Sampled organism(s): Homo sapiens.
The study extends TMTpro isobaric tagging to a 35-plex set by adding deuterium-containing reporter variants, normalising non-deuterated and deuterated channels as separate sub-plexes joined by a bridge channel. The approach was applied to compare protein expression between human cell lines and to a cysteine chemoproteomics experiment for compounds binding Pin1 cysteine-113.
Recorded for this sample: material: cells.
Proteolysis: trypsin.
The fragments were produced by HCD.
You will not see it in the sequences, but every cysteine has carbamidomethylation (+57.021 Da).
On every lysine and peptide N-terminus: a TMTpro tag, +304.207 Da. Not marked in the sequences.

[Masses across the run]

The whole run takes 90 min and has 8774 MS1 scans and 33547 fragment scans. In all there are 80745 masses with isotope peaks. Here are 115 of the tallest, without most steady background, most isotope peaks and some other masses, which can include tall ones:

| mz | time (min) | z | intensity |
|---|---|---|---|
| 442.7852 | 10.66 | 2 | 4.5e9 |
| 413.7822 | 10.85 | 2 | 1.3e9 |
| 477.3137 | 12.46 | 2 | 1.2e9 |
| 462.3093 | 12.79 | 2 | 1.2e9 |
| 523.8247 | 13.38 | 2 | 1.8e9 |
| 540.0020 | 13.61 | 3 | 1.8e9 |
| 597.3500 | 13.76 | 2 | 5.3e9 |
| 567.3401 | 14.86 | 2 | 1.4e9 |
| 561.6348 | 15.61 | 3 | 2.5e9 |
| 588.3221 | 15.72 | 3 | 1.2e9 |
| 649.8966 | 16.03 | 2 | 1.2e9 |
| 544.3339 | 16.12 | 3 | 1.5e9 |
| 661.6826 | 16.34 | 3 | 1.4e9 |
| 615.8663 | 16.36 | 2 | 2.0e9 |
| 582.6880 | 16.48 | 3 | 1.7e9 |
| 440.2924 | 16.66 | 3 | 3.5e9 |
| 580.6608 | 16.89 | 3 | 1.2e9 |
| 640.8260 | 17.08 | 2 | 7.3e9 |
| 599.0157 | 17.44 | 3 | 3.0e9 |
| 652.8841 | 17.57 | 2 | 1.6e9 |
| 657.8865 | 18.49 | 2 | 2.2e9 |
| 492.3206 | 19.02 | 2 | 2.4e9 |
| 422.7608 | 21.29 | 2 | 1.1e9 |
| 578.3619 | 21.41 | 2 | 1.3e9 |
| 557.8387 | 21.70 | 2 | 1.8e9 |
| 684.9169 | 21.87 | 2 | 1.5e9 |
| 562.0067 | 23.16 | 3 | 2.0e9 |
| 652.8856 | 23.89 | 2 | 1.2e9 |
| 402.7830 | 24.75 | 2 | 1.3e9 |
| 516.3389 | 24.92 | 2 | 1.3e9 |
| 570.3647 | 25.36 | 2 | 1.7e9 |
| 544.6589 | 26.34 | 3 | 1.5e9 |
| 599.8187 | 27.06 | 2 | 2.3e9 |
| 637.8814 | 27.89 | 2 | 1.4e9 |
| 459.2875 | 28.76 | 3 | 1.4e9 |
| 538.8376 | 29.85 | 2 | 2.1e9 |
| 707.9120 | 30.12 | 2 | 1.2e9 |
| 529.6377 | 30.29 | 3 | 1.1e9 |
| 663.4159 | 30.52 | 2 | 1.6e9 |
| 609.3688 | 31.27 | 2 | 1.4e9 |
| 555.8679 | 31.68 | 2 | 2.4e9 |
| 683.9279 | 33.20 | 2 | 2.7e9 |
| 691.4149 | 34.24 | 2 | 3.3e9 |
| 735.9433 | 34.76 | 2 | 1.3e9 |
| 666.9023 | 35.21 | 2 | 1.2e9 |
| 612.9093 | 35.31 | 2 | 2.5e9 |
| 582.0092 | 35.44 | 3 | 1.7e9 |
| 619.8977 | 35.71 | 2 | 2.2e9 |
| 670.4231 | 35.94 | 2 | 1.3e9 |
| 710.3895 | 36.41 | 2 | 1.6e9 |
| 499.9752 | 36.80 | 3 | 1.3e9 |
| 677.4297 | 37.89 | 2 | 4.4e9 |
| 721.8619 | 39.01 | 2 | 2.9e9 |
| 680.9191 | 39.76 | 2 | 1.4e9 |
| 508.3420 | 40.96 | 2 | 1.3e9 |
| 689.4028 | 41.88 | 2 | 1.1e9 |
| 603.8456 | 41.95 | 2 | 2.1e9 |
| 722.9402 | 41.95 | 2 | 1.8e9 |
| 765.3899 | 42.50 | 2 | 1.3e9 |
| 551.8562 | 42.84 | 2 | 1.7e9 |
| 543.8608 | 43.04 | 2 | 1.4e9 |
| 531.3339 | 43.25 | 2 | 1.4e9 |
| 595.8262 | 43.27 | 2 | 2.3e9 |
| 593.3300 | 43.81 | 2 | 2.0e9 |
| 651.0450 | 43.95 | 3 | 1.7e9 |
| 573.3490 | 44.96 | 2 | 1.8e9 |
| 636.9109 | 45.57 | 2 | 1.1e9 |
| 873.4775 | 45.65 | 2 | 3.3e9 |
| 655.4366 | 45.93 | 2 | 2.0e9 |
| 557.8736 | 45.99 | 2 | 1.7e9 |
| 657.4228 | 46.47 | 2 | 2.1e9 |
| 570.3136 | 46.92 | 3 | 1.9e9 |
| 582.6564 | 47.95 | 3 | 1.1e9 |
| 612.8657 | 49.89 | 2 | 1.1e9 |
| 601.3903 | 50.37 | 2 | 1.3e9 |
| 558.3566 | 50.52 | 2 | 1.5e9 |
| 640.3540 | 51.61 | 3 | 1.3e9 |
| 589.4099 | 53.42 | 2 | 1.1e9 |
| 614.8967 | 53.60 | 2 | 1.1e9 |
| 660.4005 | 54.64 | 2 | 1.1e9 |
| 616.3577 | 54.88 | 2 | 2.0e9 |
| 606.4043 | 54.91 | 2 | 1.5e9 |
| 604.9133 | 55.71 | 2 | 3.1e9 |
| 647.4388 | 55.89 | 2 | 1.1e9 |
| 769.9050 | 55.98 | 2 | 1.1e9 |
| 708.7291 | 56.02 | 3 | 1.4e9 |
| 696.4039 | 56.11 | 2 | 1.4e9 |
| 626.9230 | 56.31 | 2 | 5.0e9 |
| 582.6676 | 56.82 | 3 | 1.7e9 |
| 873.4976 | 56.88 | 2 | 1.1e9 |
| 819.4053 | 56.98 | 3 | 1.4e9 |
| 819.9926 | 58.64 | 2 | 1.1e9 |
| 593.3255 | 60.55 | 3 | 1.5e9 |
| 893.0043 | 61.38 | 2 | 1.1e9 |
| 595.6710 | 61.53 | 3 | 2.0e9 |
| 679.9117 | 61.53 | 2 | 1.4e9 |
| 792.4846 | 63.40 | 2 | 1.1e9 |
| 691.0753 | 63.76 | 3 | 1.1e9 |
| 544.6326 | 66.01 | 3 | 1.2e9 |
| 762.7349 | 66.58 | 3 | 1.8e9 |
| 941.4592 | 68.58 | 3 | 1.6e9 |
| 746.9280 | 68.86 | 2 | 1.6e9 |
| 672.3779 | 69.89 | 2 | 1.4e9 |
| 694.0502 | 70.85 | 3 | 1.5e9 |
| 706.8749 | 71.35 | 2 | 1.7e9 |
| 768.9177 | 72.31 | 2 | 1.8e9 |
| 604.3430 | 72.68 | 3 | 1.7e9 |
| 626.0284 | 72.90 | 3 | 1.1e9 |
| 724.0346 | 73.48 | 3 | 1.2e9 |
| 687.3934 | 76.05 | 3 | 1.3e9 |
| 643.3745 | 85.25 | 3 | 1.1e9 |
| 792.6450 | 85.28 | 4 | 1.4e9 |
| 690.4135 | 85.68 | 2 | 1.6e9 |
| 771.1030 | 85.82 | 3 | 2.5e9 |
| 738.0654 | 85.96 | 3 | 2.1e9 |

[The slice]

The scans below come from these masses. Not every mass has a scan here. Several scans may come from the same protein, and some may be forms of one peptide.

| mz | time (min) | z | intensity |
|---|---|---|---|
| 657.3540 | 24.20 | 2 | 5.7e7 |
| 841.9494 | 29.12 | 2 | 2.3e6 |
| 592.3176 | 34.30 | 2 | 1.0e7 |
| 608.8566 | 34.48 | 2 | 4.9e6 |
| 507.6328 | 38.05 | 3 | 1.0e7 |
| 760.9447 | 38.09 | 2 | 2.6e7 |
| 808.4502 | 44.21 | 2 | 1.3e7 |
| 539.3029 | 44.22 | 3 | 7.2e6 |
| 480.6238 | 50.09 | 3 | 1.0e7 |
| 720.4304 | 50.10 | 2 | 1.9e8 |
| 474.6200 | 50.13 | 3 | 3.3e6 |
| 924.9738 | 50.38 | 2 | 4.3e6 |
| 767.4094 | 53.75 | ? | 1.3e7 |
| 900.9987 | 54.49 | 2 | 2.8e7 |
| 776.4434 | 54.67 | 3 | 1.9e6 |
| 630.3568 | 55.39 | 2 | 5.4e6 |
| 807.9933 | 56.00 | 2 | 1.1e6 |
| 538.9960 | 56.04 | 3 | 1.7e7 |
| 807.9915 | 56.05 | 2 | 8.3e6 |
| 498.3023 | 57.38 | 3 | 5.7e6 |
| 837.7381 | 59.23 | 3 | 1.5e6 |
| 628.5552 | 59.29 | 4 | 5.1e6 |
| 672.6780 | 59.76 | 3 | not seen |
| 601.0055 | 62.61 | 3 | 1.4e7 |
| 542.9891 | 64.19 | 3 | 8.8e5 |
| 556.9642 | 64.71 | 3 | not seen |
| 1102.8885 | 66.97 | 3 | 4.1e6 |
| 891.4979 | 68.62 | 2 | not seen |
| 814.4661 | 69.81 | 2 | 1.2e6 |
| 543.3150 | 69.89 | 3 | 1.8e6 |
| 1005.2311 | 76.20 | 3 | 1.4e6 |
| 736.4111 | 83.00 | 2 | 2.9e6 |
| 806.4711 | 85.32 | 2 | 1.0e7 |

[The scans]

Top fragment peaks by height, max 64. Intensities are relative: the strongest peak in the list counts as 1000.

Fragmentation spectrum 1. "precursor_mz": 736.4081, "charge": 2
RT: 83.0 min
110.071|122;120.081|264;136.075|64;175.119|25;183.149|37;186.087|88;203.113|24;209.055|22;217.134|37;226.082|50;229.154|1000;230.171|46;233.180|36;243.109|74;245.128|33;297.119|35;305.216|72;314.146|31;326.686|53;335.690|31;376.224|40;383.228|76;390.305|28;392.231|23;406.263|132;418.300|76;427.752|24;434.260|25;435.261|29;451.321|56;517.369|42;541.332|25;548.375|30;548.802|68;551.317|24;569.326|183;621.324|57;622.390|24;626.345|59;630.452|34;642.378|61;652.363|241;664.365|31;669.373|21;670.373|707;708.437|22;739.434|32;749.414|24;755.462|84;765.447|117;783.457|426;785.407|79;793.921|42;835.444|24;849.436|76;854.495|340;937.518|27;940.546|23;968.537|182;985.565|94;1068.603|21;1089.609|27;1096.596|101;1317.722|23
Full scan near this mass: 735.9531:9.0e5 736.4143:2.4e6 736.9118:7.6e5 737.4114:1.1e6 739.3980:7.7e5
Matched peaks: 229.154 = y2, 376.224 = y3, 406.263 = b1, 569.326 = b2, 670.373 = b3, 783.457 = b4, 854.495 = b5, 968.537 = b6, 1096.596 = b7, 551.317 = b2-H2O, 652.363 = b3-H2O, 765.447 = b4-H2O, 541.332 = a2, 642.378 = a3, 755.462 = a4, 940.546 = a6, 1068.603 = a7, 186.087 = int AN, 217.134 = int FP-CO, 243.109 = int NQ, 245.128 = int FP, 314.146 = int ANQ, 120.081 = imm. F, 136.075 = imm. Y, 305.216 = whole tag
Sequence: TYTIANQFPL, very strong, 99%

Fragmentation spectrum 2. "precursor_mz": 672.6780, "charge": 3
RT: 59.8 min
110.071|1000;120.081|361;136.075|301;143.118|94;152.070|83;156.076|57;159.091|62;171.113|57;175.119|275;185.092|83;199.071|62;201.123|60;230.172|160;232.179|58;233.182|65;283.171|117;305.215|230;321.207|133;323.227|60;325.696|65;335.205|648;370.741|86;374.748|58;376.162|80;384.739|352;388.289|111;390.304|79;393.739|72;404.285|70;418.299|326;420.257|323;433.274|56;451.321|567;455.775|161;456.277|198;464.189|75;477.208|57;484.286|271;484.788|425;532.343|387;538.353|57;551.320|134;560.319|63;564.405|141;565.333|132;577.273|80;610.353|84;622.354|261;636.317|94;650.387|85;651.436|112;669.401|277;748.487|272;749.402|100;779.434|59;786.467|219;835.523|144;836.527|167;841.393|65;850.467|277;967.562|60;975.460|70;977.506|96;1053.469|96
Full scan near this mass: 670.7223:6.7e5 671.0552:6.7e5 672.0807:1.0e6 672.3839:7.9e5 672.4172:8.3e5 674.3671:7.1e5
Matched peaks: 376.162 = y3, 477.208 = y4, 841.393 = y8, 1053.469 = y10, 418.299 = b1, 565.333 = b2, 622.354 = b3, 850.467 = b5, 786.467 = b5-CH4SO, 390.304 = a1, 464.189 = int PDGGH, 577.273 = int PDGGHL, 110.071 = imm. H, 136.075 = imm. Y, 305.215 = whole tag
Sequence: IM[+15.9949]GLDLPDGGHLTHGY, moderate, 80%

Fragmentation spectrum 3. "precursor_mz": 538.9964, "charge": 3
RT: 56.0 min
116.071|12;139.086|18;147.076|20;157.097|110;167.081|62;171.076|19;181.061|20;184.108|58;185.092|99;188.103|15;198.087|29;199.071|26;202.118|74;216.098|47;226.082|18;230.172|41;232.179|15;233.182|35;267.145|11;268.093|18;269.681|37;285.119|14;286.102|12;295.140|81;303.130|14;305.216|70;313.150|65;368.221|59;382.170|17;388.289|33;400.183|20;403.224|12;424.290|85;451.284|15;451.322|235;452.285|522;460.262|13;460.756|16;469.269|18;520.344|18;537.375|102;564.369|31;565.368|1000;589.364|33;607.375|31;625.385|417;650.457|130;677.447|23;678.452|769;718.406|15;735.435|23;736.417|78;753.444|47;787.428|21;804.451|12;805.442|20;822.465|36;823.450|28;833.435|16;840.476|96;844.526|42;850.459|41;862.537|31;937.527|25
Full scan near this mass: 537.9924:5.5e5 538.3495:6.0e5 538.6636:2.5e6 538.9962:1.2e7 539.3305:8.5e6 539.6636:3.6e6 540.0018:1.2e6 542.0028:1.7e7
Matched peaks: 451.322 = y1, 269.681 = y2(2+), 625.385 = y3, 753.444 = y4, 840.476 = y5, 937.527 = y6, 469.269 = y6(2+), 452.285 = b1, 565.368 = b2, 678.452 = b3, 862.537 = b5, 520.344 = y2-H2O, 607.375 = y3-H2O, 735.435 = y4-H2O, 736.417 = y4-NH3, 368.221 = y4-H2O(2+), 822.465 = y5-H2O, 823.450 = y5-NH3, 460.262 = y6-H2O(2+), 460.756 = y6-NH3(2+), 844.526 = b5-H2O, 424.290 = a1, 537.375 = a2, 650.457 = a3, 157.097 = int PS-CO, 167.081 = int PS-H2O, 185.092 = int PS, 188.103 = int SQ-CO, 198.087 = int SQ-H2O, 216.098 = int SQ, 285.119 = int SQS-H2O, 295.140 = int PSQ-H2O, 303.130 = int SQS, 313.150 = int PSQ, 400.183 = int PSQS, 305.216 = whole tag
Sequence: FLLPSQSSK, very strong, 99%

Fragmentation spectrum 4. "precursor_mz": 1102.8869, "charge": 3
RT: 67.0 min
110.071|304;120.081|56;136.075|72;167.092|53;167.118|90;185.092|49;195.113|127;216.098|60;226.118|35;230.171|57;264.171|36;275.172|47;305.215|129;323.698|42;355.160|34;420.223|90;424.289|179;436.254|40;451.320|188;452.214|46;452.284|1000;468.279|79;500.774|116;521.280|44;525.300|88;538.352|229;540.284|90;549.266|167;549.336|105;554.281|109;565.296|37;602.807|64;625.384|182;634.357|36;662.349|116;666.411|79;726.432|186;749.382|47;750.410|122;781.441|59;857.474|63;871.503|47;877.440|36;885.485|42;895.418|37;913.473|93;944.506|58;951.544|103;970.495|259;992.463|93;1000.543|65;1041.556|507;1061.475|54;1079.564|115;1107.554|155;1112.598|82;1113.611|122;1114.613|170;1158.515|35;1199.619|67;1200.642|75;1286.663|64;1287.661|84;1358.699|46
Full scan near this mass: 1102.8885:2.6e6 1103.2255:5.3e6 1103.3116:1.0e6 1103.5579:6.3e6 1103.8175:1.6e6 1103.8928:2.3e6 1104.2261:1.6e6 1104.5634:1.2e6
Matched peaks: 451.320 = y1, 538.352 = y2, 625.384 = y3, 726.432 = y4, 857.474 = y5, 944.506 = y6, 1041.556 = y7, 521.280 = y7(2+), 1112.598 = y8, 1199.619 = y9, 1286.663 = y10, 452.284 = b1, 549.336 = b2, 871.503 = b5, 1000.543 = b6, 424.289 = a1, 167.118 = int PP-CO, 185.092 = int PS, 195.113 = int PP, 216.098 = int SQ, 226.118 = int PQ, 355.160 = int PQE, 420.223 = int PPPQ, 452.214 = int PPQE, 549.266 = int PPPQE, 565.296 = int PPQEL, 662.349 = int PPPQEL, 120.081 = imm. F, 305.215 = whole tag, 1287.661 = y10 M+1
Sequence: FPPPQELSQDSFGSQASSAPSMTSSK, very strong, 99%

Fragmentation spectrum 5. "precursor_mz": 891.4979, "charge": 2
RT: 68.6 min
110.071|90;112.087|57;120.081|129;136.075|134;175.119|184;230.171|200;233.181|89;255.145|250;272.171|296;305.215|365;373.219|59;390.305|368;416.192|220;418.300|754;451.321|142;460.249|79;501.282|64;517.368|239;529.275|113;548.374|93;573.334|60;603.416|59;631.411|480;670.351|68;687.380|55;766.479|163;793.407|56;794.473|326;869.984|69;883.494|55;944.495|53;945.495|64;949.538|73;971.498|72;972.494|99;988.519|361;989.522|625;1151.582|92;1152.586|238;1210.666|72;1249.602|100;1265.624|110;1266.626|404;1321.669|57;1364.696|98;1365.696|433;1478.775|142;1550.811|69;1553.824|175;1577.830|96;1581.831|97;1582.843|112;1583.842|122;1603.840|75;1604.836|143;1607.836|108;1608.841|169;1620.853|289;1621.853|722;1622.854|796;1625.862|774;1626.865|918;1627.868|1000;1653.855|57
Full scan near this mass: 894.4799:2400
Matched peaks: 175.119 = y1, 272.171 = y2, 373.219 = y3, 460.249 = y4, 573.334 = y5, 687.380 = y6, 988.519 = y9, 1151.582 = y10, 1265.624 = y11, 1364.696 = y12, 418.300 = b1, 517.368 = b2, 631.411 = b3, 794.473 = b4, 255.145 = y2-NH3, 670.351 = y6-NH3, 971.498 = y9-NH3, 390.305 = a1, 603.416 = a3, 766.479 = a4, 416.192 = int PGFN, 529.275 = int PGFNI, 112.087 = imm. R-NH3, 120.081 = imm. F, 136.075 = imm. Y, 305.215 = whole tag
Sequence: LVNYPGFNISTPR, very strong, 99%

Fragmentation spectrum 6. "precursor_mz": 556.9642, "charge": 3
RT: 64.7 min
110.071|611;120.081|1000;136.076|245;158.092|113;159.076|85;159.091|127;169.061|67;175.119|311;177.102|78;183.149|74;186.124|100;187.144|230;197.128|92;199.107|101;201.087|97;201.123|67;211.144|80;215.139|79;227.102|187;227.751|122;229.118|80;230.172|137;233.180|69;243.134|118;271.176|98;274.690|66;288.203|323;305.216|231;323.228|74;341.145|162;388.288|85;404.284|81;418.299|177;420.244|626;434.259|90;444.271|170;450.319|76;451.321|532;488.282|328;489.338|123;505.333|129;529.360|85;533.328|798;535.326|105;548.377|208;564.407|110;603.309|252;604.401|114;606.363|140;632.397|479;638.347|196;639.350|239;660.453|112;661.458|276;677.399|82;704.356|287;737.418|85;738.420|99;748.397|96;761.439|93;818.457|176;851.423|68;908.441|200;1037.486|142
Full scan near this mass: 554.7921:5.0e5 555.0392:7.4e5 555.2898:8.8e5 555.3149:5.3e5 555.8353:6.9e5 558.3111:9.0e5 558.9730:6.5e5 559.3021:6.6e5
Matched peaks: 175.119 = y1, 288.203 = y2, 488.282 = y4, 603.309 = y5, 704.356 = y6, 851.423 = y7, 908.441 = y8, 1037.486 = y9, 420.244 = b1, 533.328 = b2, 632.397 = b3, 761.439 = b4, 818.457 = b5, 158.092 = y1-NH3, 271.176 = y2-NH3, 505.333 = a2, 604.401 = a3, 201.087 = int AE, 201.123 = int VE-CO, 215.139 = int EI-CO, 229.118 = int VE, 243.134 = int EI, 120.081 = imm. F, 305.216 = whole tag
Sequence: DLVEGFTDAEIR, very strong, 99%

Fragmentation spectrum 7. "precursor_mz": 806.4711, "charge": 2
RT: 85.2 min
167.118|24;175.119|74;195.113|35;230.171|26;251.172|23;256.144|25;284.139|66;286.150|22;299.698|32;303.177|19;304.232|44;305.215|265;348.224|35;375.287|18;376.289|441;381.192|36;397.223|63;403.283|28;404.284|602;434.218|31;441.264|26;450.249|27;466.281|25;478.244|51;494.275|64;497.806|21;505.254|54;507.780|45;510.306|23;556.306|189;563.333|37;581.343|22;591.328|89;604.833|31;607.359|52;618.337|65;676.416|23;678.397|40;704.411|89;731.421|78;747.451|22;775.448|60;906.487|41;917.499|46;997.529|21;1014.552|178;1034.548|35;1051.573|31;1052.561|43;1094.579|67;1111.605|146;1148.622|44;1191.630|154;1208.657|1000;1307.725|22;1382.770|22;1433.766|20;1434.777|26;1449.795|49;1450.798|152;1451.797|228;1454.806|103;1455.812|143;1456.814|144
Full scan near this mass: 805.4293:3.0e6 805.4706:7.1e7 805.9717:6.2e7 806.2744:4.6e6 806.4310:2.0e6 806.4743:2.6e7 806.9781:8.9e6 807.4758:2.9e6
Matched peaks: 175.119 = y1, 303.177 = y2, 434.218 = y3, 505.254 = y4, 618.337 = y5, 731.421 = y6, 917.499 = y7, 1014.552 = y8, 507.780 = y8(2+), 1111.605 = y9, 556.306 = y9(2+), 1208.657 = y10, 604.833 = y10(2+), 404.284 = b1, 286.150 = y2-NH3, 997.529 = y8-NH3, 1094.579 = y9-NH3, 1191.630 = y10-NH3, 376.289 = a1, 167.118 = int PP-CO, 195.113 = int PP, 256.144 = int PW-CO, 284.139 = int PW, 381.192 = int PPW, 397.223 = int PWL, 478.244 = int PPPW, 494.275 = int PPWL, 510.306 = int PWLI, 581.343 = int PWLIA, 591.328 = int PPPWL, 607.359 = int PPWLI, 678.397 = int PPWLIA, 704.411 = int PPPWLI, 305.215 = whole tag
Sequence: VPPPWLIAMQR, very strong, 99%

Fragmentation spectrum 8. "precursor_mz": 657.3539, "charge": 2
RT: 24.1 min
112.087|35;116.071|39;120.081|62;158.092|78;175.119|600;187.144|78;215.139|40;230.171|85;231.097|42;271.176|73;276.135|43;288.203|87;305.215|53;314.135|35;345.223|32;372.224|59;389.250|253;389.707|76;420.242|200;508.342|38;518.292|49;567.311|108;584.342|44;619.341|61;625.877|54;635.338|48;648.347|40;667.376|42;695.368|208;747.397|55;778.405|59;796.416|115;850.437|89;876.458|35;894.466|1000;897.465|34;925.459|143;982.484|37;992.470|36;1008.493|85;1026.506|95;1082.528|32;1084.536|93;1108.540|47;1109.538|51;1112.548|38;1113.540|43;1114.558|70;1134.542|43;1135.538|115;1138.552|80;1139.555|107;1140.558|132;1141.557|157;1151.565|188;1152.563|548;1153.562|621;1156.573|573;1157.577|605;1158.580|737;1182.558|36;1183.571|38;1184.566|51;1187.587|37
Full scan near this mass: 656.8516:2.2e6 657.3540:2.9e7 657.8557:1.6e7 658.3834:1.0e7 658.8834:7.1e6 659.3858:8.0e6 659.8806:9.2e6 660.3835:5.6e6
Matched peaks: 175.119 = y1, 288.203 = y2, 389.250 = y3, 518.292 = y4, 619.341 = y5, 747.397 = y6, 894.466 = y7, 420.242 = b1, 567.311 = b2, 695.368 = b3, 796.416 = b4, 925.459 = b5, 1026.506 = b6, 158.092 = y1-NH3, 271.176 = y2-NH3, 372.224 = y3-NH3, 876.458 = y7-H2O, 778.405 = b4-H2O, 1008.493 = b6-H2O, 667.376 = a3, 897.465 = a5, 648.347 = p-H2O(2+), 112.087 = imm. R-NH3, 120.081 = imm. F, 305.215 = whole tag
Sequence: DFQTETIR, very strong, 99%

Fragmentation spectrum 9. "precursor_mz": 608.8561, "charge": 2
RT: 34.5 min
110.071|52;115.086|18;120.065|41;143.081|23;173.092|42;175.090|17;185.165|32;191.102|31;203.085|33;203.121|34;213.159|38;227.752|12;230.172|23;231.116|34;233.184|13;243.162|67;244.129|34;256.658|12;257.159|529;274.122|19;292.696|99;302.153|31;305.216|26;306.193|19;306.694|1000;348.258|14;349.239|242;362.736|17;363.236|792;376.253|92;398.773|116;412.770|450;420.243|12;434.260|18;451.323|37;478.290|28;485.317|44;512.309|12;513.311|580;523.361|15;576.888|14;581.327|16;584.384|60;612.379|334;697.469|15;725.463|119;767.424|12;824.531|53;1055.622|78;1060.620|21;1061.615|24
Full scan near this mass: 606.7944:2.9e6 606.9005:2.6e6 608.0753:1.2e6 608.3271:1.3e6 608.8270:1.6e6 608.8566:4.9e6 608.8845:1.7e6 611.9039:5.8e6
Matched peaks: 120.065 = y1, 191.102 = y2, 376.253 = b1, 513.311 = b2, 612.379 = b3, 725.463 = b4, 363.236 = b4(2+), 824.531 = b5, 412.770 = b5(2+), 478.290 = b6(2+), 173.092 = y2-H2O, 244.129 = y3-H2O, 348.258 = a1, 485.317 = a2, 584.384 = a3, 697.469 = a4, 115.086 = int AA-CO, 143.081 = int AA, 175.090 = int MA-CO, 185.165 = int VI-CO, 203.085 = int MA, 203.121 = int VM-CO, 213.159 = int VI, 231.116 = int VM, 274.122 = int MAA, 302.153 = int VMA, 110.071 = imm. H, 305.216 = whole tag
Sequence: AHVIVMAAT, very strong, 99%

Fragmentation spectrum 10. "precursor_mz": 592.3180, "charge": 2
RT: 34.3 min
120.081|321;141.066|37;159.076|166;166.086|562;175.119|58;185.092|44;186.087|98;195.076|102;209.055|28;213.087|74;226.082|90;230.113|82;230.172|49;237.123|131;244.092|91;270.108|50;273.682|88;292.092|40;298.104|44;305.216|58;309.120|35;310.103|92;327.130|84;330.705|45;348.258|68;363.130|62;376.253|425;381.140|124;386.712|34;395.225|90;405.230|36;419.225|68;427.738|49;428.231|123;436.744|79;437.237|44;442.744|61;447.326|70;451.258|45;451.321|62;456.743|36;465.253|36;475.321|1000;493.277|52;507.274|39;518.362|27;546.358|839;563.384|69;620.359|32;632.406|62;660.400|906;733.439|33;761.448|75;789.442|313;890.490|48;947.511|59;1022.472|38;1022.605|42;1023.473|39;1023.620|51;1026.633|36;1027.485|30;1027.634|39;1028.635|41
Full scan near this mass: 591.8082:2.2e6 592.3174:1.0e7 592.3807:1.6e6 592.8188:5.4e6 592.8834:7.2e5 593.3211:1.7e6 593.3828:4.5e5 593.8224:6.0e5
Matched peaks: 166.086 = y1, 237.123 = y2, 376.253 = b1, 475.321 = b2, 546.358 = b3, 660.400 = b4, 789.442 = b5, 890.490 = b6, 947.511 = b7, 348.258 = a1, 447.326 = a2, 518.362 = a3, 632.406 = a4, 761.448 = a5, 141.066 = int TG-H2O, 159.076 = int TG, 186.087 = int AN, 226.082 = int NE-H2O, 230.113 = int TGA, 244.092 = int NE, 120.081 = imm. F, 305.216 = whole tag
Sequence: AVANETGAF, very strong, 99%

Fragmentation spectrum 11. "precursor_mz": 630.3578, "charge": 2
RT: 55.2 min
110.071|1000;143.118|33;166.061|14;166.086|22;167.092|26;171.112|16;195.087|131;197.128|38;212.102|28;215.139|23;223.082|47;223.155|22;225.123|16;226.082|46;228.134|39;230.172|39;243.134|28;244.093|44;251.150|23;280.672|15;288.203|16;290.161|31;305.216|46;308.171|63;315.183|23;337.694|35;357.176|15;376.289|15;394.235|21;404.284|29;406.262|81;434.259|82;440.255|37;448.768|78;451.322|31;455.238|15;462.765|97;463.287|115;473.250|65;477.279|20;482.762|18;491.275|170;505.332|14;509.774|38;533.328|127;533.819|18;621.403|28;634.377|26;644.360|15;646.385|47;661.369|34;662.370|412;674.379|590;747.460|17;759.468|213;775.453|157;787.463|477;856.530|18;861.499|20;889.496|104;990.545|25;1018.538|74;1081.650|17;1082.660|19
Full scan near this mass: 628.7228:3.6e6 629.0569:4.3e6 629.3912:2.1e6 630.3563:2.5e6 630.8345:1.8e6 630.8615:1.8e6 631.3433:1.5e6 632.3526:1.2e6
Matched peaks: 166.086 = y1, 473.250 = y4, 406.262 = b1, 463.287 = b2, 674.379 = b4, 787.463 = b5, 462.765 = b6(2+), 491.275 = b7(2+), 455.238 = y4-H2O, 482.762 = b7-NH3(2+), 646.385 = a4, 759.468 = a5, 143.118 = int GL-CO, 167.092 = int HG-CO, 171.112 = int GL, 195.087 = int HG, 212.102 = int PN, 223.155 = int LH-CO, 228.134 = int NL, 251.150 = int LH, 308.171 = int LHG, 110.071 = imm. H, 305.216 = whole tag
Sequence: TGPNLHGLF, very strong, 99%

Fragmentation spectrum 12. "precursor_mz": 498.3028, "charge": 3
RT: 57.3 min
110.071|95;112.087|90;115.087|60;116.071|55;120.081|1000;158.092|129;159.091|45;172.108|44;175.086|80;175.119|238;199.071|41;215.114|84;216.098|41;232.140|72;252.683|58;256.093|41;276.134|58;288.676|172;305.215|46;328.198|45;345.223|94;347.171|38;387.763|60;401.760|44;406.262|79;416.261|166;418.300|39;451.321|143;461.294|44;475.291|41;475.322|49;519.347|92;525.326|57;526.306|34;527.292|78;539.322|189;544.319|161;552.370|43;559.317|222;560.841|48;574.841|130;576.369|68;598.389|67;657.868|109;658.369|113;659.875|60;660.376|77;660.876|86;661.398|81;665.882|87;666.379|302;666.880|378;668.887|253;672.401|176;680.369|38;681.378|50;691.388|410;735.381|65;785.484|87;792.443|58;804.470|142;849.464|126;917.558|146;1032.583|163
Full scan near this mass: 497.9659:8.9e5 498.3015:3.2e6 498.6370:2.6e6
Matched peaks: 175.119 = y1, 232.140 = y2, 345.223 = y3, 416.261 = y4, 544.319 = y5, 691.388 = y6, 804.470 = y7, 917.558 = y8, 1032.583 = y9, 288.676 = b2(2+), 401.760 = b4(2+), 475.291 = b5(2+), 539.322 = b6(2+), 574.841 = b7(2+), 158.092 = y1-NH3, 215.114 = y2-NH3, 328.198 = y3-NH3, 527.292 = y5-NH3, 559.317 = b2-NH3, 672.401 = b3-NH3, 785.484 = b4-NH3, 276.134 = int FQ, 347.171 = int FQA, 112.087 = imm. R-NH3, 120.081 = imm. F, 305.215 = whole tag
Sequence: RDLLFQALGR, very strong, 99%

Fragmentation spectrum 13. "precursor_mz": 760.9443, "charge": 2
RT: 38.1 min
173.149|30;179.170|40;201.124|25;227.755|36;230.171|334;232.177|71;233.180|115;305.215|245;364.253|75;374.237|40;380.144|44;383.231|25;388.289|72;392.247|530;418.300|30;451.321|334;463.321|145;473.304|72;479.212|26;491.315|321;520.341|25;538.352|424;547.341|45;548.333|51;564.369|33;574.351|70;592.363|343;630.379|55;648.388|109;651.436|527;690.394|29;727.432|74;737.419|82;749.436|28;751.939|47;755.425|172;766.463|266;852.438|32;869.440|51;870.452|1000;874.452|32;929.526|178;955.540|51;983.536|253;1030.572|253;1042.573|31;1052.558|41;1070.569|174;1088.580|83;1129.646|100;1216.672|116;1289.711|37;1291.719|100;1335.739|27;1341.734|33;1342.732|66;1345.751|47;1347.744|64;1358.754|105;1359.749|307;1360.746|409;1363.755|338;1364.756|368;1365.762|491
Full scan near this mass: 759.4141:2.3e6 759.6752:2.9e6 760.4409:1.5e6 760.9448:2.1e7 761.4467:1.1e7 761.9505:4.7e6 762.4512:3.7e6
Matched peaks: 451.321 = y1, 538.352 = y2, 651.436 = y3, 766.463 = y4, 929.526 = y5, 1030.572 = y6, 1129.646 = y7, 392.247 = b1, 491.315 = b2, 592.363 = b3, 755.425 = b4, 870.452 = b5, 983.536 = b6, 1070.569 = b7, 520.341 = y2-H2O, 749.436 = y4-NH3, 473.304 = b2-H2O, 574.351 = b3-H2O, 737.419 = b4-H2O, 852.438 = b5-H2O, 1052.558 = b7-H2O, 364.253 = a1, 463.321 = a2, 564.369 = a3, 727.432 = a4, 955.540 = a6, 1042.573 = a7, 751.939 = p-H2O(2+), 201.124 = int VT, 380.144 = int TYD, 479.212 = int VTYD, 305.215 = whole tag
Sequence: SVTYDLSK, very strong, 99%

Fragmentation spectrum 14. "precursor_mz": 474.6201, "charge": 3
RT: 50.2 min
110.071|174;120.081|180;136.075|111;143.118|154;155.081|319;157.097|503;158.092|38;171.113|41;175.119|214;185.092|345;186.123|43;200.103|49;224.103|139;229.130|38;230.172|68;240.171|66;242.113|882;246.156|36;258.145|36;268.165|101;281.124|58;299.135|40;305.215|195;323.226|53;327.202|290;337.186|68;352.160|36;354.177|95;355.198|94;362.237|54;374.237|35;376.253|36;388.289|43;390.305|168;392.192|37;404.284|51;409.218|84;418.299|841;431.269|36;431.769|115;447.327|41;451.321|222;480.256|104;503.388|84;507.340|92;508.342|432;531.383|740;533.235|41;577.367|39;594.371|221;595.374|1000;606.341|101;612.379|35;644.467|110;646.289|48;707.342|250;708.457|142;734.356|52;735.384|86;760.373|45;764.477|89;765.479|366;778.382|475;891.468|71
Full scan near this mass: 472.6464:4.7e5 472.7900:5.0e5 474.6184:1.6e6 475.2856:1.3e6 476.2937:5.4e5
Matched peaks: 175.119 = y1, 246.156 = y2, 409.218 = y3, 480.256 = y4, 707.342 = y7, 354.177 = y7(2+), 778.382 = y8, 891.468 = y9, 418.299 = b1, 531.383 = b2, 644.467 = b3, 158.092 = y1-NH3, 229.130 = y2-NH3, 392.192 = y3-NH3, 760.373 = y8-H2O, 390.305 = a1, 503.388 = a2, 224.103 = int T[-18.0106]SA-H2O, 242.113 = int T[-18.0106]SA, 299.135 = int AGT[-18.0106]S, 136.075 = imm. Y, 305.215 = whole tag
Sequence: LIIAGT[-18.0106]SAYAR, weak, 55% / LIIAGTS[-18.0106]AYAR, very weak, 35%
Same sequence; the site is what is uncertain.

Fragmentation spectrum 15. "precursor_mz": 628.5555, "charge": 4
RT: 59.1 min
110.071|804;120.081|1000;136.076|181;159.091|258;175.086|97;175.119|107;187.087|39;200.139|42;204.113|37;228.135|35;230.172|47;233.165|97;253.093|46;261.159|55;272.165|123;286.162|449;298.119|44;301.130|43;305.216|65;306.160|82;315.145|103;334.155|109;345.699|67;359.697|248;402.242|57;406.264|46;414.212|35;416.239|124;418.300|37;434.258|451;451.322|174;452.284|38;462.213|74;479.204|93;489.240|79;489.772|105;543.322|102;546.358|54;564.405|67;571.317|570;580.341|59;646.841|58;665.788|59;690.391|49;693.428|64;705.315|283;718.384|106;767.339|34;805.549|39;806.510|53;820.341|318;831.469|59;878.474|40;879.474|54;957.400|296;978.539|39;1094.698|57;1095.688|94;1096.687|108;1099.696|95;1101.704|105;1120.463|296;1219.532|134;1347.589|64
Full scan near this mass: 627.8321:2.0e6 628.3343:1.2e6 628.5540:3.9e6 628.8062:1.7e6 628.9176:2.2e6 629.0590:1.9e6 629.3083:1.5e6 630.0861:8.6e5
Matched peaks: 175.119 = y1, 489.240 = y4, 705.315 = y6, 820.341 = y7, 957.400 = y8, 479.204 = y8(2+), 1120.463 = y9, 1219.532 = y10, 1347.589 = y11, 767.339 = y12(2+), 434.258 = b1, 571.317 = b2, 286.162 = b2(2+), 718.384 = b3, 359.697 = b3(2+), 831.469 = b4, 416.239 = b4(2+), 978.539 = b5, 489.772 = b5(2+), 646.841 = b7(2+), 301.130 = y5-NH3(2+), 665.788 = y11-NH3(2+), 406.264 = a1, 543.322 = a2, 690.391 = a3, 200.139 = int QV-CO, 228.135 = int QV, 233.165 = int FI-CO, 253.093 = int HD, 261.159 = int FI, 306.160 = int FW-CO, 315.145 = int WQ, 334.155 = int FW, 414.212 = int WQV, 462.213 = int FWQ, 110.071 = imm. H, 120.081 = imm. F, 136.076 = imm. Y, 159.091 = imm. W, 305.216 = whole tag
Sequence: EHFIFWQVYHDSEEGQR, very strong, 99%

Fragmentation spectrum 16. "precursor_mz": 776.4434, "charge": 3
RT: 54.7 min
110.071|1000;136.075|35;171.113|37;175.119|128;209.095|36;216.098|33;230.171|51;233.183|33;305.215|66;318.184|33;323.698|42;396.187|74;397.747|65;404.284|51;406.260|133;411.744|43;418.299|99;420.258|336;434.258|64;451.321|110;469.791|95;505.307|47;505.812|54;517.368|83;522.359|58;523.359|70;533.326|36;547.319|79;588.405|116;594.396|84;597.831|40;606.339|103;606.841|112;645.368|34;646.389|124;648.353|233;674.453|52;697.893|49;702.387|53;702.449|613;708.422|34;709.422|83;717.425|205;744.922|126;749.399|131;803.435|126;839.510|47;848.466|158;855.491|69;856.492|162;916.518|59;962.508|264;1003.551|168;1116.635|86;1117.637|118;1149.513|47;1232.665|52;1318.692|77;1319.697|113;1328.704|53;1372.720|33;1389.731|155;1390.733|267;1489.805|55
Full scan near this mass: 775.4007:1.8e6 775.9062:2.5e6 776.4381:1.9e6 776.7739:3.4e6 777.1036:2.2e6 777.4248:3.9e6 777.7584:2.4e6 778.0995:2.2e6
Matched peaks: 175.119 = y1, 645.368 = y6, 702.387 = y7, 803.435 = y8, 916.518 = y9, 1003.551 = y10, 1116.635 = y11, 1318.692 = y13, 1389.731 = y14, 418.299 = b1, 517.368 = b2, 588.405 = b3, 702.449 = b4, 839.510 = b5, 420.258 = b5(2+), 469.791 = b6(2+), 505.307 = b7(2+), 606.339 = b9(2+), 1372.720 = y14-NH3, 411.744 = b5-NH3(2+), 597.831 = b9-NH3(2+), 697.893 = b11-NH3(2+), 674.453 = a4, 171.113 = int VA, 216.098 = int TGG, 110.071 = imm. H, 305.215 = whole tag, 505.812 = b7(2+) M+1, 606.841 = b9(2+) M+1, 1117.637 = y11 M+1, 1319.697 = y13 M+1
Sequence: LVANHVASDISLTGGSVVQR, strong, 90%

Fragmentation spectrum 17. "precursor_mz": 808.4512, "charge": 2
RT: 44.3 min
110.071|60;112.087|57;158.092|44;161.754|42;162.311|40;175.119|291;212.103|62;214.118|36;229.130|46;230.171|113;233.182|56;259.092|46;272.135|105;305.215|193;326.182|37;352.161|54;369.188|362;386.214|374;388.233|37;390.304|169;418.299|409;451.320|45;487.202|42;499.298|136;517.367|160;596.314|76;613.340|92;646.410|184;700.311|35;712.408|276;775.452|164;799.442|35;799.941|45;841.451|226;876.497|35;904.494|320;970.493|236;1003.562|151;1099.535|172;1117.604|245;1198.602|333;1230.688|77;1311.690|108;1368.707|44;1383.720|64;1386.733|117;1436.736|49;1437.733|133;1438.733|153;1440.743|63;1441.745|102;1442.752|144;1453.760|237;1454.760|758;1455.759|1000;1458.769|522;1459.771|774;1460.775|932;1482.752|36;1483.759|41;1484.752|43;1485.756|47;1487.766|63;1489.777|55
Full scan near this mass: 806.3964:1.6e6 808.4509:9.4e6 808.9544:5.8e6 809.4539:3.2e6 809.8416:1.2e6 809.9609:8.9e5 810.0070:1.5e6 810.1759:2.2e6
Matched peaks: 175.119 = y1, 386.214 = y3, 499.298 = y4, 613.340 = y5, 712.408 = y6, 841.451 = y7, 970.493 = y8, 1099.535 = y9, 1198.602 = y10, 418.299 = b1, 517.367 = b2, 646.410 = b3, 775.452 = b4, 904.494 = b5, 1003.562 = b6, 1117.604 = b7, 1230.688 = b8, 158.092 = y1-NH3, 272.135 = y2-NH3, 369.188 = y3-NH3, 596.314 = y5-NH3, 390.304 = a1, 876.497 = a5, 799.442 = p-H2O(2+), 799.941 = p-NH3(2+), 212.103 = int PN, 214.118 = int VN, 259.092 = int EE, 487.202 = int VEEE, 112.087 = imm. R-NH3, 305.215 = whole tag
Sequence: LVEEEVNIPNR, very strong, 99%

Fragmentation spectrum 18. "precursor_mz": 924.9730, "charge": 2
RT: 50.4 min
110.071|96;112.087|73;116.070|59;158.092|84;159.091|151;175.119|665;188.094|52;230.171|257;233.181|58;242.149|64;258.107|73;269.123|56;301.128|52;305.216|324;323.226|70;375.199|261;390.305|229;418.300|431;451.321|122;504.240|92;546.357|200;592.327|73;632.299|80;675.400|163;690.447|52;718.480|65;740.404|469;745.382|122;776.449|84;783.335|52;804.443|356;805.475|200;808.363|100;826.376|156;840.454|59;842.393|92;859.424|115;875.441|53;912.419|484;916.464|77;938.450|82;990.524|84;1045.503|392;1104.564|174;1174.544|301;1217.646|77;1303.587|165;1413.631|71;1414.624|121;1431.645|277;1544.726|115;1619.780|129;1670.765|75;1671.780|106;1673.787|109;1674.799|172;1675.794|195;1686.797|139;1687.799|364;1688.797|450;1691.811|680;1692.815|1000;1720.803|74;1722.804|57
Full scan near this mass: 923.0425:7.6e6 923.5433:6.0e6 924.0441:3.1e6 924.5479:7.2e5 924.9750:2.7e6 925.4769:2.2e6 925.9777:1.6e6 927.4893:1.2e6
Matched peaks: 175.119 = y1, 375.199 = y3, 504.240 = y4, 632.299 = y5, 745.382 = y6, 859.424 = y7, 1045.503 = y8, 1174.544 = y9, 1303.587 = y10, 1431.645 = y11, 418.300 = b1, 546.357 = b2, 675.400 = b3, 804.443 = b4, 990.524 = b5, 1104.564 = b6, 1217.646 = b7, 158.092 = y1-NH3, 842.393 = y7-NH3, 1413.631 = y11-H2O, 1414.624 = y11-NH3, 390.305 = a1, 776.449 = a4, 916.464 = p-NH3(2+), 242.149 = int LQ, 258.107 = int QE, 301.128 = int WN, 112.087 = imm. R-NH3, 159.091 = imm. W, 305.216 = whole tag
Sequence: LQEEWNLQEAER, very strong, 99%

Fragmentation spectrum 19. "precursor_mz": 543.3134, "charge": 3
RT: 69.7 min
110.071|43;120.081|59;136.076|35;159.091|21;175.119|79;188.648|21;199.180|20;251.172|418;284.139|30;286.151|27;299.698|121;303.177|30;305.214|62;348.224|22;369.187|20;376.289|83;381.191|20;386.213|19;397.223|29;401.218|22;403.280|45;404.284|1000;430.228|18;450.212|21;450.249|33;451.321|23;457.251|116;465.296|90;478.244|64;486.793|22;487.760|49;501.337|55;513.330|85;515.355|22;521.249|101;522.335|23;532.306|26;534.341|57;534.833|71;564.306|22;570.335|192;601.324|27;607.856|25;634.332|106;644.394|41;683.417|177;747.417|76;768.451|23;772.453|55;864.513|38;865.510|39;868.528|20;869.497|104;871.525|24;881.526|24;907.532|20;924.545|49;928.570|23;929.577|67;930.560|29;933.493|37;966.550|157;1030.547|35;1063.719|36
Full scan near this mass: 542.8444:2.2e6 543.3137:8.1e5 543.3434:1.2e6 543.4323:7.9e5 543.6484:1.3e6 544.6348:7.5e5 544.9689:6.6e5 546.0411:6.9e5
Compared with scan 7, this peptide measures about 15.99 Da heavier. Shared peaks include scan 7's b1, y1 and y2. Moved by the same mass: that scan's y3 to 450.212, y4 to 521.249, y5 to 634.332, y6 to 747.417, y7 to 933.493.
Matched peaks: 175.119 = y1, 303.177 = y2, 450.212 = y3, 521.249 = y4, 634.332 = y5, 747.417 = y6, 933.493 = y7, 1030.547 = y8, 564.306 = y9(2+), 404.284 = b1, 501.337 = b2, 881.526 = b5, 286.151 = y2-NH3, 386.213 = y3-CH4SO, 457.251 = y4-CH4SO, 570.335 = y5-CH4SO, 683.417 = y6-CH4SO, 869.497 = y7-CH4SO, 966.550 = y8-CH4SO, 532.306 = y9-CH4SO(2+), 376.289 = a1, 381.191 = int PPW, 397.223 = int PWL, 478.244 = int PPPW, 159.091 = imm. W, 305.214 = whole tag
Sequence: VPPPWLIAM[+15.9949]QR, very strong, 99%

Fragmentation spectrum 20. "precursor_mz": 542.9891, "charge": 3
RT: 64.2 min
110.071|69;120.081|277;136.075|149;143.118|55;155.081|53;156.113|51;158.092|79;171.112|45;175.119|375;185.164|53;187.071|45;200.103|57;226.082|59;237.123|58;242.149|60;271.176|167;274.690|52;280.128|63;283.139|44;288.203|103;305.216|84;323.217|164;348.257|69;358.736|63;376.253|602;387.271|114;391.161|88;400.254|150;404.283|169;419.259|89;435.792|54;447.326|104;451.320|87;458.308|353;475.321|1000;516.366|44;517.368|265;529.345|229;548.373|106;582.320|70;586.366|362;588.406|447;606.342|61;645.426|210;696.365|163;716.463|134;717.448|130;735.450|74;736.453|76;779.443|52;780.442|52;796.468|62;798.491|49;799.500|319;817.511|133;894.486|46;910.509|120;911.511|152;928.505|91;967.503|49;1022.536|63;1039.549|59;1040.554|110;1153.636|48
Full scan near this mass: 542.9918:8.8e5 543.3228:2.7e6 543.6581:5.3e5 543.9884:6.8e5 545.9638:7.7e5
Matched peaks: 175.119 = y1, 288.203 = y2, 387.271 = y3, 458.308 = y4, 529.345 = y5, 586.366 = y6, 796.468 = y8, 910.509 = y9, 1039.549 = y10, 376.253 = b1, 475.321 = b2, 588.406 = b3, 717.448 = b4, 928.505 = b6, 158.092 = y1-NH3, 271.176 = y2-NH3, 779.443 = y8-NH3, 348.257 = a1, 447.326 = a2, 143.118 = int LG-CO, 171.112 = int LG, 200.103 = int GAA, 242.149 = int LGA, 305.216 = whole tag, 780.442 = y8-NH3 M+1
Sequence: AVLENN[-17.0265]LGAAVLR, moderate, 65% / AVLEN[-17.0265]NLGAAVLR, very weak, 10%
Same sequence; the site is what is uncertain.

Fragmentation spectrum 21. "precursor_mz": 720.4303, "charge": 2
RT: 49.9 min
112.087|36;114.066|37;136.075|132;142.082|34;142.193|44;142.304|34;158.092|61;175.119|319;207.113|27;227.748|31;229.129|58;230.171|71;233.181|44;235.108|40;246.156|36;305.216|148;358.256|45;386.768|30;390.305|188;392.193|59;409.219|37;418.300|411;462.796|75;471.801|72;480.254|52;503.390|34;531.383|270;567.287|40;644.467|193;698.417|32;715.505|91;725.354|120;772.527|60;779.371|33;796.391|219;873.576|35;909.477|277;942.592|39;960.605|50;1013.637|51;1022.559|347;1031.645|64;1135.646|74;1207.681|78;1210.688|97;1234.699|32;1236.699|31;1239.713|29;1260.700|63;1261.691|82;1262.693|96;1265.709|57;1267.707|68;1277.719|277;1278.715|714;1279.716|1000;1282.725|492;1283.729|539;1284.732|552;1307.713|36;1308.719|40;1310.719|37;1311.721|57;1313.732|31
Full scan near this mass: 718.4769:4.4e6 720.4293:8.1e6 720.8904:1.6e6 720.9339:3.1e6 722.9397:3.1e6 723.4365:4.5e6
Matched peaks: 175.119 = y1, 246.156 = y2, 409.219 = y3, 480.254 = y4, 567.287 = y5, 725.354 = y7, 796.391 = y8, 909.477 = y9, 1022.559 = y10, 418.300 = b1, 531.383 = b2, 644.467 = b3, 715.505 = b4, 772.527 = b5, 873.576 = b6, 960.605 = b7, 1031.645 = b8, 158.092 = y1-NH3, 229.129 = y2-NH3, 392.193 = y3-NH3, 779.371 = y8-NH3, 942.592 = b7-H2O, 1013.637 = b8-H2O, 390.305 = a1, 503.390 = a2, 112.087 = imm. R-NH3, 136.075 = imm. Y, 305.216 = whole tag
Sequence: LIIAGTSAYAR, very strong, 99%

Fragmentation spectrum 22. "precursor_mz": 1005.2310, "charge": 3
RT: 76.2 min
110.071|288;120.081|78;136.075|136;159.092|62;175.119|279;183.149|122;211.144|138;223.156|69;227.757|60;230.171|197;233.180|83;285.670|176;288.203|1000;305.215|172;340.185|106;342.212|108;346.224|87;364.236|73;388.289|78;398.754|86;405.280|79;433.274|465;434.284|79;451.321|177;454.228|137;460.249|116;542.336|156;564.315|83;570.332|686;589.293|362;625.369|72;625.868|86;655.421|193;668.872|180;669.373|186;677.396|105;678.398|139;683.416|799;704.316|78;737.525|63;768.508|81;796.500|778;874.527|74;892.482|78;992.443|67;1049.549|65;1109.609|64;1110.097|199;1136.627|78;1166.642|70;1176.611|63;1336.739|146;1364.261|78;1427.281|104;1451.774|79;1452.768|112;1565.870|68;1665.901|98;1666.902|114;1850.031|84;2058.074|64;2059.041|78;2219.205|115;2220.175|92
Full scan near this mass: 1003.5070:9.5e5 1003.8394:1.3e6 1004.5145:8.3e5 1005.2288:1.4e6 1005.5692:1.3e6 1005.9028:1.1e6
Matched peaks: 175.119 = y1, 288.203 = y2, 460.249 = y4, 589.293 = y5, 704.316 = y6, 1136.627 = y7, 1336.739 = y9, 668.872 = y9(2+), 1451.774 = y10, 1665.901 = y12, 1109.609 = y17(2+), 433.274 = b1, 570.332 = b2, 285.670 = b2(2+), 683.416 = b3, 342.212 = b3(2+), 796.500 = b4, 398.754 = b4(2+), 625.369 = b8(2+), 405.280 = a1, 542.336 = a2, 655.421 = a3, 768.508 = a4, 183.149 = int IP-CO, 211.144 = int IP, 340.185 = int PLE, 364.236 = int HII, 454.228 = int PLEN, 110.071 = imm. H, 305.215 = whole tag, 625.868 = b8(2+) M+1, 669.373 = y9(2+) M+1, 1452.768 = y10 M+1, 1666.902 = y12 M+1
Sequence: QHIIPLENVTIDSIKDEGDLR, very strong, 99%

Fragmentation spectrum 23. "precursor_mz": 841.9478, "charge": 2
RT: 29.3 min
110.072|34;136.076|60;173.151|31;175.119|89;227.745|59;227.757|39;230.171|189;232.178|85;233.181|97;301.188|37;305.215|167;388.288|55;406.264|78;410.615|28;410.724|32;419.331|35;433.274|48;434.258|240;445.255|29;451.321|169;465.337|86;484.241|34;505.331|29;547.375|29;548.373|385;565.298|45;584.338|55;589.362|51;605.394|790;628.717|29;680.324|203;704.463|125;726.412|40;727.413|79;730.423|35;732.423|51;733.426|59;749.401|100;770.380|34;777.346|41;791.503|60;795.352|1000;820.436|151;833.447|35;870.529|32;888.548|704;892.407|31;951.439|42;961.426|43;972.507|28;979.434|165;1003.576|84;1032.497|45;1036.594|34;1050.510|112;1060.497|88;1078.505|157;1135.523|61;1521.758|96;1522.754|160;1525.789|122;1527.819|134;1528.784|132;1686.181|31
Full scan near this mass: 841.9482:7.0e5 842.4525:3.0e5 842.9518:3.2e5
Matched peaks: 451.321 = y1, 548.373 = y2, 605.394 = y3, 704.463 = y4, 791.503 = y5, 888.548 = y6, 1003.576 = y7, 434.258 = b1, 565.298 = b2, 680.324 = b3, 795.352 = b4, 892.407 = b5, 979.434 = b6, 1078.505 = b7, 1135.523 = b8, 777.346 = b4-H2O, 961.426 = b6-H2O, 1060.497 = b7-H2O, 406.264 = a1, 951.439 = a6, 1050.510 = a7, 305.215 = whole tag
Sequence: EMDDPSVGPK, very strong, 99%

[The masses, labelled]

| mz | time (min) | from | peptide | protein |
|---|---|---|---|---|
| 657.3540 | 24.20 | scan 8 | DFQTETIR | UBXN7 |
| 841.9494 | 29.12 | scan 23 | EMDDPSVGPK | SF3B2 |
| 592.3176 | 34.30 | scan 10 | AVANETGAF | VCP |
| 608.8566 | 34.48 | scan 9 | AHVIVMAAT | VCP |
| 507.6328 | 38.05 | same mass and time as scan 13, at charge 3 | SVTYDLSK | ZCCHC8 |
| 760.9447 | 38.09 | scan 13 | SVTYDLSK | ZCCHC8 |
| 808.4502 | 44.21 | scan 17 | LVEEEVNIPNR | MAT2B |
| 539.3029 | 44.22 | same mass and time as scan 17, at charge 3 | LVEEEVNIPNR | MAT2B |
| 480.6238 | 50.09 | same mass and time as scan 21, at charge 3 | LIIAGTSAYAR | SHMT2 |
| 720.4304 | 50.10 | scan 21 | LIIAGTSAYAR | SHMT2 |
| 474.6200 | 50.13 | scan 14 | LIIAGT[-18.0106]SAYAR (site uncertain) | SHMT2 |
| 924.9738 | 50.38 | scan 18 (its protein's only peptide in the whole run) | LQEEWNLQEAER | SPRTN (rests on one peptide) |
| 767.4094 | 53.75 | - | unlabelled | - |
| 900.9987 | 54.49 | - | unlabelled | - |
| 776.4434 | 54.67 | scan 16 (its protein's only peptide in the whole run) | LVANHVASDISLTGGSVVQR | SEL1L (rests on one peptide) |
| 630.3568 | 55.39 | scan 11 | TGPNLHGLF | CYCS |
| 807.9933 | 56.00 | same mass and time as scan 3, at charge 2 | FLLPSQSSK | PLEKHF2 |
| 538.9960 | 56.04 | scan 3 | FLLPSQSSK | PLEKHF2 |
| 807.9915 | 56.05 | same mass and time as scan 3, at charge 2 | FLLPSQSSK | PLEKHF2 |
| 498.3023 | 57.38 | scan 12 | RDLLFQALGR | FARSB |
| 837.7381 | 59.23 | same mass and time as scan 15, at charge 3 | EHFIFWQVYHDSEEGQR | UBXN7 |
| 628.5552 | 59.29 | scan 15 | EHFIFWQVYHDSEEGQR | UBXN7 |
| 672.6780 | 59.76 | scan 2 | IM[+15.9949]GLDLPDGGHLTHGY (uncertain) | SHMT2, if the peptide is right |
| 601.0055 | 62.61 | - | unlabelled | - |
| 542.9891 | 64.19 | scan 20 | AVLENN[-17.0265]LGAAVLR (uncertain) | MAT2B, if the peptide is right |
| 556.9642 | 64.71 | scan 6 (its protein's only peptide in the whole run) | DLVEGFTDAEIR | CHD2 (rests on one peptide) |
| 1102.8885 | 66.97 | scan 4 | FPPPQELSQDSFGSQASSAPSMTSSK | ARID1A |
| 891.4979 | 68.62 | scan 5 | LVNYPGFNISTPR | ZCCHC8 |
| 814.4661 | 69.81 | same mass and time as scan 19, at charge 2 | VPPPWLIAM[+15.9949]QR | SF3B2 |
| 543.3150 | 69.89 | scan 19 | VPPPWLIAM[+15.9949]QR | SF3B2 |
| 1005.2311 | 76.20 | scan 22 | QHIIPLENVTIDSIKDEGDLR | PLEKHF2 |
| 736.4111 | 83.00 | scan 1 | TYTIANQFPL | FARSB |
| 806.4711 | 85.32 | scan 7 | VPPPWLIAMQR | SF3B2 |

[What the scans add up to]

- Scans 1 and 12: 2 peptides of Phenylalanine--tRNA ligase beta subunit (FARSB, Q9NSD9). These scans cover residues 8-17 and 384-393 of its 589 residues.
- Scans 3 and 22: 2 peptides of Pleckstrin homology domain-containing family F member 2 (PLEKHF2, Q9H8W4). These scans cover residues 77-97 and 191-199 of its 249 residues.
- Scans 5 and 13: 2 peptides of Zinc finger CCHC domain-containing protein 8 (ZCCHC8, Q6NZY4). These scans cover residues 356-376 of its 707 residues.
- Scans 7, 19 and 23: 2 peptides of Splicing factor 3B subunit 2 (SF3B2, Q13435). These scans cover residues 259-268 and 628-638 of its 895 residues.
- Scans 8 and 15: 2 peptides of UBX domain-containing protein 7 (UBXN7, O94888). These scans cover residues 113-120 and 199-215 of its 489 residues.
- Scans 9 and 10: 2 peptides of Transitional endoplasmic reticulum ATPase (VCP, P55072). These scans cover residues 257-265 and 339-347 of its 806 residues.